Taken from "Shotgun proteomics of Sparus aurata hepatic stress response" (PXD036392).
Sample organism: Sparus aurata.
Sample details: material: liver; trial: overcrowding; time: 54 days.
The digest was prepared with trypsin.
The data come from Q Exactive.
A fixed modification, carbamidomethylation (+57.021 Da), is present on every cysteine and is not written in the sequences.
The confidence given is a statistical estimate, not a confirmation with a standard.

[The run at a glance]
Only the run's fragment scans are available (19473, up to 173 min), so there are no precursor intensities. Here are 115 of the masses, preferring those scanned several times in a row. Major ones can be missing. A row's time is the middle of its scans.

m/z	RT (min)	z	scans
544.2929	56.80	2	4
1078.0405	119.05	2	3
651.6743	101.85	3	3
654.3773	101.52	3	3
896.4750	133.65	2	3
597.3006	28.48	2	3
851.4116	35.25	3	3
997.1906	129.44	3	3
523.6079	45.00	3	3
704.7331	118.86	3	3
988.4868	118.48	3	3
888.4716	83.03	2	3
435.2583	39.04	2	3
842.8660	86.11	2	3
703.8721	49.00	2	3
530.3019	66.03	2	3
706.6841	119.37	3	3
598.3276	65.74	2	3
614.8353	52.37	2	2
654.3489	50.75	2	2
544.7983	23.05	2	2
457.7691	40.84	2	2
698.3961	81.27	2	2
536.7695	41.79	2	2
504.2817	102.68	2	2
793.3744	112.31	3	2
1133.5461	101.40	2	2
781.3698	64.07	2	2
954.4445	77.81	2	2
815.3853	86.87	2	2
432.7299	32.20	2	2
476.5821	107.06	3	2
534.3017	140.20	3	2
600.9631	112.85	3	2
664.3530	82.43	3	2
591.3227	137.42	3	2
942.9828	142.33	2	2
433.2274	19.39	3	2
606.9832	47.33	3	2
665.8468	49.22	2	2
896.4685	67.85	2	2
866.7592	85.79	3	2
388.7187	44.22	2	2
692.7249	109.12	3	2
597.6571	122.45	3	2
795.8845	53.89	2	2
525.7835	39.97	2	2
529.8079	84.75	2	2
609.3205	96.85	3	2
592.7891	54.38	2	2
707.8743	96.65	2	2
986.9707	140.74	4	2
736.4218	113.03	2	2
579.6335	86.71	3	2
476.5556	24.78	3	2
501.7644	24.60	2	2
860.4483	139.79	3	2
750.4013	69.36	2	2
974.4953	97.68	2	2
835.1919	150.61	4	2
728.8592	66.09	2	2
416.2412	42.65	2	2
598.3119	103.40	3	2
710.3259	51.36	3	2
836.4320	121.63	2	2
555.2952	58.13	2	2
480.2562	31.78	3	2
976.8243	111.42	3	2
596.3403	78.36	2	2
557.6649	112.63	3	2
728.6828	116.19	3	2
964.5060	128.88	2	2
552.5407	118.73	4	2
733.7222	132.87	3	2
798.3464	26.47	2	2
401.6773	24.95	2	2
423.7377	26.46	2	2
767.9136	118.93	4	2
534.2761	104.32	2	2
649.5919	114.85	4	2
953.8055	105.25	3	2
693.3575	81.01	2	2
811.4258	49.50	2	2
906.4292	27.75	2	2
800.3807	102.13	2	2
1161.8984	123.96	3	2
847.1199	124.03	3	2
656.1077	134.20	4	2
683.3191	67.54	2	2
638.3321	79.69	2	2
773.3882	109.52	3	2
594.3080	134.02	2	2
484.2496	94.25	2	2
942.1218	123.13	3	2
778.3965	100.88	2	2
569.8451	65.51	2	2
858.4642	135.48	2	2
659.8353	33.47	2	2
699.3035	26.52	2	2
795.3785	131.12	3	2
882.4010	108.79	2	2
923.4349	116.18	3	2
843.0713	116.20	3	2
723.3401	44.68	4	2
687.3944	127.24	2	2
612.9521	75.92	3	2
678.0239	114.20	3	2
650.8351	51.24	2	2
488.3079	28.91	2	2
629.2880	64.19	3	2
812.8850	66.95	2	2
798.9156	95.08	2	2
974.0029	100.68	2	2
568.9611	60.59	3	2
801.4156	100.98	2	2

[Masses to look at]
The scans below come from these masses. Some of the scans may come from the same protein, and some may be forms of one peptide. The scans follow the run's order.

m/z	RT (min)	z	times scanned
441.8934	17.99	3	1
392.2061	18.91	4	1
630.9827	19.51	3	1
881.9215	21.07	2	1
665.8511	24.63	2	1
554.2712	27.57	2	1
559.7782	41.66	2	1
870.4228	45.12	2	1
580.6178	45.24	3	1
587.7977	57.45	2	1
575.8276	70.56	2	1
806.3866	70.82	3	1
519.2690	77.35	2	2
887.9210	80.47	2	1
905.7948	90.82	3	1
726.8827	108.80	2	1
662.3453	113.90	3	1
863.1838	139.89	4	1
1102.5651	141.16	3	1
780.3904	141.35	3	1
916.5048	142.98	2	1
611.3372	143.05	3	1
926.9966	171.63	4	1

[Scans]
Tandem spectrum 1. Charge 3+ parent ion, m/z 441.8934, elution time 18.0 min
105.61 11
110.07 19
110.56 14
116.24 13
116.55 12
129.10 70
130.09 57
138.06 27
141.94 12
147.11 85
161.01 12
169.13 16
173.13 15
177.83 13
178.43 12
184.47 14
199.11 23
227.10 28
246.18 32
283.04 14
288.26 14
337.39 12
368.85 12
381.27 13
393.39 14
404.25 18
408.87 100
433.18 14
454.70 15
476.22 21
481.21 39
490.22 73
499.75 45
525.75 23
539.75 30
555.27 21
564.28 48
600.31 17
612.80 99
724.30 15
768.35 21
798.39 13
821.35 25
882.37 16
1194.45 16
Fragment assignments:
110.07 → imm(H)
129.10 → y1-H2O
130.09 → y1-NH3
147.11 → y1
169.13 → a2
246.18 → y2
404.25 → y4
408.87 → y11³⁺
499.75 → y9²⁺
539.75 → b10²⁺
555.27 → y10-H2O²⁺
564.28 → y10²⁺
612.80 → y11²⁺
Proposed sequence: VPEGERHDSAVK, probability 99%

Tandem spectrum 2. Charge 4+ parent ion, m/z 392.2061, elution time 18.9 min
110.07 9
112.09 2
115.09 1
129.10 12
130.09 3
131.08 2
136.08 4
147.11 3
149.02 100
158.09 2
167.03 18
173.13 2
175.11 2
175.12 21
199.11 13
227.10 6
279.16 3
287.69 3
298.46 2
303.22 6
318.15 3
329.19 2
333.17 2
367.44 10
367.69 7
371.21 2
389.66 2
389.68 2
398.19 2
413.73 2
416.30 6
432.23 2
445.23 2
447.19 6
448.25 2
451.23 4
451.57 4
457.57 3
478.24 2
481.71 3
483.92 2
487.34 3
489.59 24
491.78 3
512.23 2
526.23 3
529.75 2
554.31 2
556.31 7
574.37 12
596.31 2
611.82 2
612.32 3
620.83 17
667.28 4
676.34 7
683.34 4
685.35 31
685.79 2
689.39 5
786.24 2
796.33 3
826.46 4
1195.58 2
Fragment assignments:
110.07 → imm(H)
112.09 → imm(R-NH3)
158.09 → y1-NH3
175.12 → y1
287.69 → y5²⁺
303.22 → y2
367.44 → y12⁴⁺
367.69 → y12⁴⁺+i
371.21 → y9³⁺
413.73 → y7²⁺
416.30 → y3
487.34 → y4
489.59 → y12³⁺
491.78 → y8²⁺
556.31 → y9²⁺
574.37 → y5
611.82 → y10-H2O²⁺
612.32 → y10-NH3²⁺
620.83 → y10²⁺
676.34 → y11-H2O²⁺
685.35 → y11²⁺
689.39 → y6
826.46 → y7
Proposed sequence: VPEEERHDSALKR, probability 99%

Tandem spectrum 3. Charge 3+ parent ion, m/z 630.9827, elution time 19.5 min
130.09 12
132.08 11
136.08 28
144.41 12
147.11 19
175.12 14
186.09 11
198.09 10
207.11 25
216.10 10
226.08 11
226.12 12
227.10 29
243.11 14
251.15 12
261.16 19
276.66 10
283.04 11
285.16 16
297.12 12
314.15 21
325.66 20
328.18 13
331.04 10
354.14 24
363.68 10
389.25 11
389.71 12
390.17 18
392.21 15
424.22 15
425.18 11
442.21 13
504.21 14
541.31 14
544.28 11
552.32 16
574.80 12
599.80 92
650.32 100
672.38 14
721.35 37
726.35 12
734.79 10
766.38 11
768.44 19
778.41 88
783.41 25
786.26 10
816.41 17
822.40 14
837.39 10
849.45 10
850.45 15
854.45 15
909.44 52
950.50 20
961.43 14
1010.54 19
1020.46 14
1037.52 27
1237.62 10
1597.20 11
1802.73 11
Fragment assignments:
130.09 → y1-NH3
136.08 → imm(Y)
147.11 → y1
261.16 → y2
285.16 → VGQ internal
314.15 → GQQ internal
325.66 → y5²⁺
328.18 → b6²⁺
390.17 → PEY internal
392.21 → b7²⁺
424.22 → y3
442.21 → QNQA internal
504.21 → PEYN internal
541.31 → b5
650.32 → y5
721.35 → y6
766.38 → b7-NH3
783.41 → b7
822.40 → y7
854.45 → b8
909.44 → y8
1020.46 → y9-NH3
Proposed sequence: KVGQQNQAQSTAPEYNK, probability 99%

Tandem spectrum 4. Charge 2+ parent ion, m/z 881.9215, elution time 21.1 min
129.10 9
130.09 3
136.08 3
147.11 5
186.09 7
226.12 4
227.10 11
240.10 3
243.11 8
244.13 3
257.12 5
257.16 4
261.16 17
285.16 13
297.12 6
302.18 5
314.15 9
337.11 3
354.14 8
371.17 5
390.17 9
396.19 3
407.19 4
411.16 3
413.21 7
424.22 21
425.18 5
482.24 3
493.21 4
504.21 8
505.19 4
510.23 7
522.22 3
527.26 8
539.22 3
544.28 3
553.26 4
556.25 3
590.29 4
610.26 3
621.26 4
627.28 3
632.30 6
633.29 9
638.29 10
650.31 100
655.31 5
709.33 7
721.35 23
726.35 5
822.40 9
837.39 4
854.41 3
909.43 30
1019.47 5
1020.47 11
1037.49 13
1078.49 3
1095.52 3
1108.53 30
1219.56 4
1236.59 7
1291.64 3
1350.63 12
Relative to scan 3, the neutral mass is about 128.10 Da lighter. The peaks in common include that scan's y1, y2, y3, y5, y6, y7 and y8. Moved by the same mass: scan 3's b5 to 413.21 (b4 here), b7 to 655.31 (b6 here), b8 to 726.35 (b7 here).
Fragment assignments:
129.10 → a2
130.09 → y1-NH3
136.08 → imm(Y)
147.11 → y1
186.09 → GQ internal
227.10 → PE internal
243.11 → QN internal
244.13 → y2-NH3
257.12 → QQ internal
257.16 → a3
261.16 → y2
285.16 → b3
314.15 → GQQ internal
371.17 → QQN internal
390.17 → PEY internal
396.19 → b4-NH3
407.19 → y3-NH3
413.21 → b4
424.22 → y3
504.21 → PEYN internal
510.23 → b5-NH3
527.26 → b5
553.26 → y4
632.30 → y5-H2O
633.29 → y5-NH3
638.29 → b6-NH3
650.31 → y5
655.31 → b6
709.33 → b7-NH3
721.35 → y6
726.35 → b7
822.40 → y7
837.39 → b8-NH3
854.41 → b8
909.43 → y8
1019.47 → y9-H2O
1020.47 → y9-NH3
1037.49 → y9
1095.52 → b11-H2O
1108.53 → y10
1219.56 → y11-NH3
1236.59 → y11
1350.63 → y12
Proposed sequence: VGQQNQAQSTAPEYNK, probability 99%

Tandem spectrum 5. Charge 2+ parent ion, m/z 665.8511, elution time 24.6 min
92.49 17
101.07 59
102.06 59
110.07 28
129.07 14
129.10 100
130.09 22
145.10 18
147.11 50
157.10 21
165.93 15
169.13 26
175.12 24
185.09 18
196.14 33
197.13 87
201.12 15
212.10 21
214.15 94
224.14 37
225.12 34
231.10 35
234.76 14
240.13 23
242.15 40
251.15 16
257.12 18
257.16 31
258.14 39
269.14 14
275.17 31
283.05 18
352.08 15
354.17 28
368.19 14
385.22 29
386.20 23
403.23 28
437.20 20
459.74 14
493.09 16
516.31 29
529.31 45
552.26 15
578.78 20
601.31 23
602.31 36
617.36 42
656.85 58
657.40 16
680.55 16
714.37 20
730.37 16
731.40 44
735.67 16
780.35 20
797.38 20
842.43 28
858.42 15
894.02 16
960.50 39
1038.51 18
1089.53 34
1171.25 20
Fragment assignments:
101.07 → a1
102.06 → imm(E)
129.10 → y1-H2O
130.09 → y1-NH3
147.11 → y1
214.15 → a2
224.14 → b2-H2O
225.12 → b2-NH3
231.10 → ET internal
242.15 → b2
257.12 → QQ internal
257.16 → y2-H2O
258.14 → y2-NH3
275.17 → y2
354.17 → b3-NH3
385.22 → y3-H2O
386.20 → y3-NH3
403.23 → y3
516.31 → y4
617.36 → y5
656.85 → p-H2O²⁺
714.37 → y6-NH3
731.40 → y6
797.38 → b7-H2O
842.43 → y7-NH3
960.50 → y8
1038.51 → b9-H2O
Proposed sequence: QLETQNTLQQK, probability 99%

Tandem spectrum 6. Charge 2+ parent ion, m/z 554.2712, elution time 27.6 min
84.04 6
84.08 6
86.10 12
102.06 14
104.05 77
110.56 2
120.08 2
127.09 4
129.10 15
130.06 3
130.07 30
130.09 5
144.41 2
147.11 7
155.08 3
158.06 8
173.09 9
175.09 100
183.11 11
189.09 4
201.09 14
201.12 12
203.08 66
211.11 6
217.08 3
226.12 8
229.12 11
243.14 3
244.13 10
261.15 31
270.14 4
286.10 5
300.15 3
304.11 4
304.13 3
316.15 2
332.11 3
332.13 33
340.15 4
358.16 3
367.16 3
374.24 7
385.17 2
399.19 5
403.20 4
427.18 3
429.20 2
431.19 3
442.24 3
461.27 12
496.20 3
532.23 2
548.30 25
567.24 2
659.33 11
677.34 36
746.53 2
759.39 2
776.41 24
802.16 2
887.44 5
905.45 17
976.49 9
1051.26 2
Fragment assignments:
84.04 → imm(E-H2O)
84.08 → imm(K-NH3)
86.10 → imm(L/I)
102.06 → imm(E)
104.05 → imm(M)
129.10 → y1-H2O
130.09 → y1-NH3
147.11 → y1
173.09 → AE-CO internal
175.09 → a2
183.11 → SI-H2O internal
189.09 → ES-CO internal
201.09 → AE internal
201.12 → SI internal
203.08 → b2
211.11 → EV-H2O internal
217.08 → ES internal
229.12 → EV internal
243.14 → y2-H2O
244.13 → y2-NH3
261.15 → y2
286.10 → ESS-H2O internal
300.15 → AEV internal
304.11 → ESS internal
304.13 → a3
316.15 → VES internal
332.13 → b3
340.15 → EVE-H2O internal
358.16 → EVE internal
374.24 → y3
403.20 → a4
429.20 → AEVE internal
431.19 → b4
461.27 → y4
548.30 → y5
659.33 → y6-H2O
677.34 → y6
759.39 → y7-NH3
776.41 → y7
887.44 → y8-H2O
905.45 → y8
976.49 → y9
Proposed sequence: MAEVESSINK, probability 99%

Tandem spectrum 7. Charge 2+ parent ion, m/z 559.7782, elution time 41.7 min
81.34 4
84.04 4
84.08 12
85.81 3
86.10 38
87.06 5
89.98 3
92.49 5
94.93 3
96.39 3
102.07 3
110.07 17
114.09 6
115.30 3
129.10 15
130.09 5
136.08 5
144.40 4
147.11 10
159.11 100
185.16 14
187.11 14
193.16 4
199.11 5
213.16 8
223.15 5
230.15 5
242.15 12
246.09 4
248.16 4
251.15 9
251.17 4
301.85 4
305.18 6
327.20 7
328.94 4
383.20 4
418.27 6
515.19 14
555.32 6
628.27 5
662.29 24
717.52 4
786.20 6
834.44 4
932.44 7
Fragment assignments:
84.08 → imm(K-NH3)
86.10 → imm(L/I)
110.07 → imm(H)
129.10 → y1-H2O
130.09 → y1-NH3
147.11 → y1
159.11 → a2
187.11 → b2
223.15 → HI-CO internal
230.15 → y2-H2O
248.16 → y2
251.15 → HI internal
305.18 → y3
418.27 → y4
515.19 → DDFH internal
555.32 → y5
932.44 → y8
Proposed sequence: SVDDFHIGTK, probability 99%

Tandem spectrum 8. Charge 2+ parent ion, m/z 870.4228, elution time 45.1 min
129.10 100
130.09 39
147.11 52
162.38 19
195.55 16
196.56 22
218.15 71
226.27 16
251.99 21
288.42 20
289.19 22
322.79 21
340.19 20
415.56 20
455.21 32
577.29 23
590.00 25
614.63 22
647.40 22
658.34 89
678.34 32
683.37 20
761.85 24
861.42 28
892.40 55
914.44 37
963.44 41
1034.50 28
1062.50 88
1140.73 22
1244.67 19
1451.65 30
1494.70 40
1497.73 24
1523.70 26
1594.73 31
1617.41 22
Fragment assignments:
129.10 → y1-H2O
130.09 → y1-NH3
147.11 → y1
218.15 → y2
289.19 → y3
577.29 → y6
678.34 → y7
761.85 → b14²⁺
861.42 → p-H2O²⁺
892.40 → b7
963.44 → b8
1034.50 → a9
1062.50 → b9
1451.65 → b13
Proposed sequence: MDENRFVAVTSSNAAK, probability 90%

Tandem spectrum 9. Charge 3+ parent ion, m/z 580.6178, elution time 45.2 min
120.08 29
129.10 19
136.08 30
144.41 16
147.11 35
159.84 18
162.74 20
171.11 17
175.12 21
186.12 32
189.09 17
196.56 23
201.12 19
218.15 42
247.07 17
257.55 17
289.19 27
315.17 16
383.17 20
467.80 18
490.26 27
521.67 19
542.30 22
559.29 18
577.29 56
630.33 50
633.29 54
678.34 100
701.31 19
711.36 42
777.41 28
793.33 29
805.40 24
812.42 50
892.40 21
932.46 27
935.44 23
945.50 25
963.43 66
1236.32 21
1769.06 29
Same neutral mass as scan 8, at another charge and at about the same time. The peaks in common include scan 8's b7, b8, y1, y2, y3, y6 and y7.
Fragment assignments:
120.08 → imm(F)
129.10 → y1-H2O
147.11 → y1
171.11 → VA internal
189.09 → TS internal
201.12 → y2-NH3
218.15 → y2
247.07 → b2
289.19 → y3
490.26 → y5
577.29 → y6
678.34 → y7
777.41 → y8
793.33 → b6
892.40 → b7
935.44 → a8
963.43 → b8
Proposed sequence: MDENRFVAVTSSNAAK, probability 99%

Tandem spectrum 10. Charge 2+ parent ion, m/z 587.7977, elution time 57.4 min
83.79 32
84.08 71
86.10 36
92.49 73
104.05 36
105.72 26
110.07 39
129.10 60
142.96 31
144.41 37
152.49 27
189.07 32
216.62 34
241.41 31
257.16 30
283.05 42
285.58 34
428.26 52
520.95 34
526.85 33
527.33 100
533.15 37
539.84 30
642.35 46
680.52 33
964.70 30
Fragment assignments:
86.10 → imm(L/I)
104.05 → imm(M)
189.07 → b2
428.26 → y4
527.33 → y5
642.35 → y6
Proposed sequence: MGGSSLDVGVPR, probability 90%

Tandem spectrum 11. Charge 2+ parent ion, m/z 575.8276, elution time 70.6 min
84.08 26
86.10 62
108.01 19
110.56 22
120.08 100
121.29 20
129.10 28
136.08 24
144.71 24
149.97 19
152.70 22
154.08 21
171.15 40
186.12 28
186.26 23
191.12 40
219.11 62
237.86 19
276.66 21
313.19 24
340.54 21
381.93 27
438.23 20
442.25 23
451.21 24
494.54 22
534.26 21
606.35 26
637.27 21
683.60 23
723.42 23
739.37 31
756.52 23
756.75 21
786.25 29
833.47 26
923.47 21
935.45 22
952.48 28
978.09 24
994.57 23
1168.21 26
Fragment assignments:
84.08 → imm(K-NH3)
86.10 → imm(L/I)
120.08 → imm(F)
129.10 → y1-H2O
191.12 → a2
219.11 → b2
606.35 → y6
833.47 → y8
Proposed sequence: FAVNITTASVK, probability 90%

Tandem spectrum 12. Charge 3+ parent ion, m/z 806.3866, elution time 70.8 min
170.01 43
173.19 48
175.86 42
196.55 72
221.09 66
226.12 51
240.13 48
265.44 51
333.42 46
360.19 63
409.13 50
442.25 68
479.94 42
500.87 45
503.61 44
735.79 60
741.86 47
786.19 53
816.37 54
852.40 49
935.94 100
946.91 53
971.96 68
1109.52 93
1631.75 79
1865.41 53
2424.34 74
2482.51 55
Fragment assignments:
221.09 → b2
816.37 → y14²⁺
935.94 → y17²⁺
1631.75 → y14
Proposed sequence: YGIAAAPAAPQMFGNAGREHMEK, probability 60%

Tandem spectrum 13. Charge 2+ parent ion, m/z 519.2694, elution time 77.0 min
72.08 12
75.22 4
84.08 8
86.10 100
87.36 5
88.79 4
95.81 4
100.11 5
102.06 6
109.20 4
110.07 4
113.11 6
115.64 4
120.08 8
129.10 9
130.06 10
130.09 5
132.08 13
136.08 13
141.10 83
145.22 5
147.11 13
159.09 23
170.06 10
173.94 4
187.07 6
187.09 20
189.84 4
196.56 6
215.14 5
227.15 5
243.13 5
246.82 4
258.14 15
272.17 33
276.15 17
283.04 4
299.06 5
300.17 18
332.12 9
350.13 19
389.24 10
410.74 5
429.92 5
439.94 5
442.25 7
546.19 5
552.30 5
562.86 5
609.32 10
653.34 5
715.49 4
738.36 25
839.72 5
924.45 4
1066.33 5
Fragment assignments:
84.08 → imm(K-NH3)
86.10 → imm(L/I)
102.06 → imm(E)
129.10 → y1-H2O
130.09 → y1-NH3
136.08 → imm(Y)
147.11 → y1
159.09 → imm(W)
187.07 → EG internal
215.14 → LE-CO internal
243.13 → LE internal
258.14 → y2-H2O
272.17 → a2
276.15 → y2
300.17 → b2
332.12 → EGY-H2O internal
350.13 → EGY internal
389.24 → y3
552.30 → y4
609.32 → y5
738.36 → y6
924.45 → y7
Proposed sequence: LWEGYLEK, probability 99%

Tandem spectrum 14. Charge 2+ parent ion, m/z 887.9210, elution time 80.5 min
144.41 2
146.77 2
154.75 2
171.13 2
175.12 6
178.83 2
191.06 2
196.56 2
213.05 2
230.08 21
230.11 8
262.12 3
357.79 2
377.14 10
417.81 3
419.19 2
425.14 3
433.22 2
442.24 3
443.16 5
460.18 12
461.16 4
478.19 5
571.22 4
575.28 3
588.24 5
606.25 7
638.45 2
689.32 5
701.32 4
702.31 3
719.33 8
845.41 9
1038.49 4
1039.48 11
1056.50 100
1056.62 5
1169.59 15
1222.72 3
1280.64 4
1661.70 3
Fragment assignments:
175.12 → y1
213.05 → b2-NH3
230.08 → b2
230.11 → TQ internal
262.12 → NF internal
377.14 → b3
419.19 → y3
460.18 → b4-H2O
461.16 → b4-NH3
478.19 → b4
575.28 → y5
588.24 → b5-H2O
606.25 → b5
689.32 → y6
701.32 → b6-H2O
702.31 → b6-NH3
719.33 → b6
845.41 → y8
1038.49 → y10-H2O
1039.48 → y10-NH3
1056.50 → y10
1169.59 → y11
Proposed sequence: DNFTQIPNGVNGVEDR, probability 99%

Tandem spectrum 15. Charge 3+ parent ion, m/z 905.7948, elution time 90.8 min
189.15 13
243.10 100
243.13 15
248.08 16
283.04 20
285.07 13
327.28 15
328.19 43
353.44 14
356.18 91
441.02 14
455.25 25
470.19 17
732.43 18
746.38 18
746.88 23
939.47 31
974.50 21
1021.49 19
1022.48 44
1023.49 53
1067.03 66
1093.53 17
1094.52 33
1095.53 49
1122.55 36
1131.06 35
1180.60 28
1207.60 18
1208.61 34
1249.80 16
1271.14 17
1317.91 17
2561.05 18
Fragment assignments:
243.10 → b2
243.13 → EL internal
328.19 → a3
356.18 → b3
455.25 → b4
746.38 → y13²⁺
746.88 → y13²⁺+i
974.50 → y18²⁺
1067.03 → y20²⁺
1122.55 → y21-NH3²⁺
1131.06 → y21²⁺
1180.60 → y22²⁺
1207.60 → b12-NH3
1271.14 → b24²⁺
Proposed sequence: (ac)-AELVQGQASVAQPGTKDDFADTIRR, probability 90%

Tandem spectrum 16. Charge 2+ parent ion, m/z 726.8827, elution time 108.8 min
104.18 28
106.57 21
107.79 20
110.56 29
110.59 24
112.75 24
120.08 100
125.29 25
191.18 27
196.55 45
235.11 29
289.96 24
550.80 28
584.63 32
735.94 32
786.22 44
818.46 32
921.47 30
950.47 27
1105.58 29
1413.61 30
Fragment assignments:
120.08 → imm(F)
235.11 → b2
818.46 → y8
1105.58 → y11
Proposed sequence: FSISAEAALDSTLK, probability 60%

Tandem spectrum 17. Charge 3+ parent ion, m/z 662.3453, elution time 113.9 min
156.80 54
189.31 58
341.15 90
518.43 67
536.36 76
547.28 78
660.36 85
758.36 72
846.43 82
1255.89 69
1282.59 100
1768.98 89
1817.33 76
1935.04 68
Fragment assignments:
341.15 → PQD internal
547.28 → y5
660.36 → y6
846.43 → y8
Proposed sequence: VLPQDVLASESGELSEVGR, probability 60%

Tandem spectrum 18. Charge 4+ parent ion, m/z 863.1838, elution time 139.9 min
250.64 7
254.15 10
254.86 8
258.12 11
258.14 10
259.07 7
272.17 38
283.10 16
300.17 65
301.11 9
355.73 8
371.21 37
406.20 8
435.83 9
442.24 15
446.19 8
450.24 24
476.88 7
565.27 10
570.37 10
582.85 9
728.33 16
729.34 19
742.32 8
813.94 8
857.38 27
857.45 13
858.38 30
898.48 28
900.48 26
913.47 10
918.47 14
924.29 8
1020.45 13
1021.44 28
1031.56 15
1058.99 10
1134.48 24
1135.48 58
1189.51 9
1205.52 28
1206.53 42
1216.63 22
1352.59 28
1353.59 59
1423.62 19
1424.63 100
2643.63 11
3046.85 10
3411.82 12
Fragment assignments:
258.14 → y2-NH3
446.19 → b5
813.94 → y14²⁺
918.47 → y7
1031.56 → y8
1216.63 → y10
Proposed sequence: SASAEALSSAVSEYRDQAPTVLGQLTELYHQK, probability 60%
Probable second peptide in the scan: LWAFANYEYDAFGR [z=2] - b2 300.17, b3 371.21, y4 450.24, y5 565.27, y6 728.33, y7 857.38, y8 1020.45, y9 1134.48, y10 1205.52, y11 1352.59, y12 1423.62

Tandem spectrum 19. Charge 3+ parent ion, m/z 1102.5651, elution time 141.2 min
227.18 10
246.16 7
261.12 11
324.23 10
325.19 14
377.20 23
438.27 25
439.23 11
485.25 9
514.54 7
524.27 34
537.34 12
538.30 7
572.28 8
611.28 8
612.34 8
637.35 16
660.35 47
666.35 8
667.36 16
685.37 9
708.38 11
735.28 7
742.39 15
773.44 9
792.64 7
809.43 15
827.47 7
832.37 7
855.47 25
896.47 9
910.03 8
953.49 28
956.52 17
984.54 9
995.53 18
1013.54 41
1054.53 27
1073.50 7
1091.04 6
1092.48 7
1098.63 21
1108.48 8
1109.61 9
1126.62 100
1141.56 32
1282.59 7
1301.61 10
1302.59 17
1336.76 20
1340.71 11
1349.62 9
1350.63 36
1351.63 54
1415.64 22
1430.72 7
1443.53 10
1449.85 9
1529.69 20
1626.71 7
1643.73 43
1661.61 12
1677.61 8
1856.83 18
Fragment assignments:
227.18 → II internal
246.16 → y2
324.23 → IPI internal
377.20 → y3
438.27 → PIIN internal
485.25 → b4
524.27 → y4
537.34 → PIINV internal
572.28 → b5
612.34 → b12²⁺
637.35 → y5
667.36 → b6-H2O
685.37 → b6
708.38 → y6
742.39 → b7
773.44 → b15-H2O²⁺
809.43 → y7
827.47 → a8
855.47 → b8
896.47 → y8
953.49 → y9
956.52 → b9
995.53 → b10-H2O
1013.54 → b10
1054.53 → y10
1098.63 → a11
1126.62 → b11
1141.56 → y11
1301.61 → y12
1336.76 → b13
1415.64 → y13
1449.85 → b14
1529.69 → y14
1626.71 → y15-NH3
1643.73 → y15
1856.83 → y17
Proposed sequence: AIYHSLGLTGIPIINVNNNCSTGSTALFMAR, probability 99%

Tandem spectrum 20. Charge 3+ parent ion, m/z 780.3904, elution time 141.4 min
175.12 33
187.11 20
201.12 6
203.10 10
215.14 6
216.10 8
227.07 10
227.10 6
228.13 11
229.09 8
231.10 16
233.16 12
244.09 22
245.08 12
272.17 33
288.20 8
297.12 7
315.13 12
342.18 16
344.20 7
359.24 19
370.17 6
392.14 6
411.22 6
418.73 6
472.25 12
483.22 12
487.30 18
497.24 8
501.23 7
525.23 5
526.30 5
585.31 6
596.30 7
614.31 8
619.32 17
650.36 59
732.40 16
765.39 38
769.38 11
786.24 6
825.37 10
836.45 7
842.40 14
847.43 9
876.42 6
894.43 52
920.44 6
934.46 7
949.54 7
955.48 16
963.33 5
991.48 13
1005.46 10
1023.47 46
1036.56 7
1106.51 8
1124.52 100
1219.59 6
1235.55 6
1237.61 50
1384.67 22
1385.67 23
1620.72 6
Fragment assignments:
175.12 → y1
187.11 → b2
203.10 → TE-CO internal
215.14 → IT internal
216.10 → NE-CO internal
227.07 → ED-H2O internal
228.13 → LN internal
229.09 → NN internal
231.10 → TE internal
244.09 → NE internal
245.08 → ED internal
288.20 → y2
297.12 → NEA-H2O internal
315.13 → NEA internal
342.18 → LNN internal
359.24 → y3
483.22 → b5-H2O
487.30 → y4
501.23 → b5
596.30 → b6-H2O
614.31 → b6
650.36 → y5
765.39 → y6
825.37 → b8-NH3
842.40 → b8
876.42 → y7-H2O
894.43 → y7
955.48 → b9
1005.46 → y8-H2O
1023.47 → y8
1106.51 → y9-H2O
1124.52 → y9
1219.59 → y10-H2O
1237.61 → y10
1384.67 → y11
1385.67 → y11+i
Proposed sequence: SVNEALNNLFITEEDYQALR, probability 99%

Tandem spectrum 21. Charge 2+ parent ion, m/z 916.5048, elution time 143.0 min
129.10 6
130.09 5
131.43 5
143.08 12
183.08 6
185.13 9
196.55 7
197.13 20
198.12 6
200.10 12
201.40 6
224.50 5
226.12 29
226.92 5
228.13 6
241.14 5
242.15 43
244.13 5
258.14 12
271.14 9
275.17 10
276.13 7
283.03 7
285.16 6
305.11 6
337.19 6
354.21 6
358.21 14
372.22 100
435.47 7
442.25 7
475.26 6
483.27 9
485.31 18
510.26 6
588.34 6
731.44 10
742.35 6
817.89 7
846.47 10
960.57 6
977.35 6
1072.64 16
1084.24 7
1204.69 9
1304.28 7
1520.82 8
Fragment assignments:
129.10 → y1-H2O
130.09 → y1-NH3
143.08 → b2
198.12 → PQ-CO internal
226.12 → PQ internal
228.13 → VAG internal
242.15 → b3
258.14 → y2-NH3
275.17 → y2
285.16 → VAGG internal
354.21 → y3-H2O
372.22 → y3
475.26 → LDFV internal
485.31 → y4
510.26 → b7-H2O
731.44 → y6
742.35 → b9-H2O
846.47 → y7
1072.64 → y9
Proposed sequence: AAVAGGTTMILDFVIPQK, probability 90%

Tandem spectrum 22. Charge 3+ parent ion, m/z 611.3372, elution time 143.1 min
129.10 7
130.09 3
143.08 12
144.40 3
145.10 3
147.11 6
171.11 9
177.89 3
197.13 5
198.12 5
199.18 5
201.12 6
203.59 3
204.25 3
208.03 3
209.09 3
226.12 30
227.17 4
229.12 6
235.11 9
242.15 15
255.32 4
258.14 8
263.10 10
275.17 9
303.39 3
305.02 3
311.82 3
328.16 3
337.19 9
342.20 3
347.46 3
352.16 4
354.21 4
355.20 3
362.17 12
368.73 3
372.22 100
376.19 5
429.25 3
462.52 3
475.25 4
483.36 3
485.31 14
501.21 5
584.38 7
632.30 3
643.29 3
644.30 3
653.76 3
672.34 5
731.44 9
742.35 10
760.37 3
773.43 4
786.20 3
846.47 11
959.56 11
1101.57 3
The same neutral mass as scan 21, in a different charge state and at about the same time. Recurring here: scan 21's b2, b3, y2, y3, y4, y6 and y7.
Fragment assignments:
129.10 → y1-H2O
130.09 → y1-NH3
143.08 → b2
147.11 → y1
171.11 → AV internal
198.12 → PQ-CO internal
199.18 → IL-CO internal
201.12 → LD-CO internal
226.12 → PQ internal
227.17 → IL internal
229.12 → LD internal
235.11 → DF-CO internal
242.15 → b3
258.14 → y2-NH3
263.10 → DF internal
275.17 → y2
342.20 → ILD internal
354.21 → y3-H2O
355.20 → y3-NH3
362.17 → DFV internal
372.22 → y3
376.19 → LDF internal
475.25 → LDFV internal
485.31 → y4
584.38 → y5
731.44 → y6
742.35 → b9-H2O
760.37 → b9
846.47 → y7
959.56 → y8
1101.57 → b12
Proposed sequence: AAVAGGTTMILDFVIPQK, probability 99%

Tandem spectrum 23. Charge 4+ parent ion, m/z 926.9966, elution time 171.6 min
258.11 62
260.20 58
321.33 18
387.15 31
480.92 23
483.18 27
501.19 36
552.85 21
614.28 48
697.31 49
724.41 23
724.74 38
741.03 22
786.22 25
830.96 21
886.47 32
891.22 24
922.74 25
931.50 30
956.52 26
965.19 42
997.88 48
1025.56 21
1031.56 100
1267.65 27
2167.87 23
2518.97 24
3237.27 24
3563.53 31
Fragment assignments:
258.11 → b2
260.20 → y2
387.15 → b3
483.18 → b4-H2O
501.19 → b4
614.28 → b5
697.31 → b6-H2O
724.41 → y19³⁺
724.74 → y19³⁺+i
886.47 → y16-NH3²⁺
922.74 → p-NH3⁴⁺
931.50 → y25³⁺
Proposed sequence: (ac)-SQENLTVVLHAQGDLRLENRPVPEPGPDEVLLK, probability 60%

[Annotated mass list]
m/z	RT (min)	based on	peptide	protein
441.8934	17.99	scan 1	VPEGERHDSAVK	a variant or close relative of Glutathione S-transferase rho (A0A671U158)
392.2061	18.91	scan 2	VPEEERHDSALKR	Glutathione S-transferase rho (A0A671U158)
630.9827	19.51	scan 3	KVGQQNQAQSTAPEYNK	FUBP3
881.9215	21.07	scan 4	VGQQNQAQSTAPEYNK	FUBP3
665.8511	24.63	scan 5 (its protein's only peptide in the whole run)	QLETQNTLQQK	TPR (rests on one peptide)
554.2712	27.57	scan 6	MAEVESSINK	SERPINA4
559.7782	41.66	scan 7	SVDDFHIGTK	DPYS
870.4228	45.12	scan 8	MDENRFVAVTSSNAAK	DPYS
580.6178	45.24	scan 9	MDENRFVAVTSSNAAK	DPYS
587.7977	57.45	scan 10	MGGSSLDVGVPR	FUBP3
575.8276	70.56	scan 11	FAVNITTASVK	GCN1
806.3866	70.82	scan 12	YGIAAAPAAPQMFGNAGREHMEK (uncertain)	SCP2, if the peptide is right
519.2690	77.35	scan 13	LWEGYLEK	Glutathione S-transferase rho (A0A671U158)
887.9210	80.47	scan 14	DNFTQIPNGVNGVEDR	DPYS
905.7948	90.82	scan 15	(ac)-AELVQGQASVAQPGTKDDFADTIRR	FUBP3
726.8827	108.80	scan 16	FSISAEAALDSTLK (uncertain)	SERPINA4, if the peptide is right
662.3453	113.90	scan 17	VLPQDVLASESGELSEVGR (uncertain)	GCN1, if the peptide is right
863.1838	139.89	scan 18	SASAEALSSAVSEYRDQAPTVLGQLTELYHQK (uncertain)	GCN1, if the peptide is right
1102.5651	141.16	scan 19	AIYHSLGLTGIPIINVNNNCSTGSTALFMAR	SCP2
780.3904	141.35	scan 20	SVNEALNNLFITEEDYQALR	cltca
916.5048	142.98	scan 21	AAVAGGTTMILDFVIPQK	DPYS
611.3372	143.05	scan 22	AAVAGGTTMILDFVIPQK	DPYS
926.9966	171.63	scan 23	(ac)-SQENLTVVLHAQGDLRLENRPVPEPGPDEVLLK (uncertain)	SORD, if the peptide is right

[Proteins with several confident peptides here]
- Scans 1, 2 and 13: 3 peptides of Glutathione S-transferase rho (LOC115579343, A0A671U158) or of its close relatives.
- Scans 3, 4, 10 and 15: 4 peptides of Far upstream element (FUSE) binding protein 3 (FUBP3, A0A671YSK0). These scans cover residues 5-29, 252-263 and 491-507 of its 565 residues.
- Scans 7, 8, 9, 14, 21 and 22: 4 peptides of Dihydropyrimidinase (DPYS, A0A671VFD2). These scans cover residues 75-102, 336-351 and 365-380 of its 504 residues.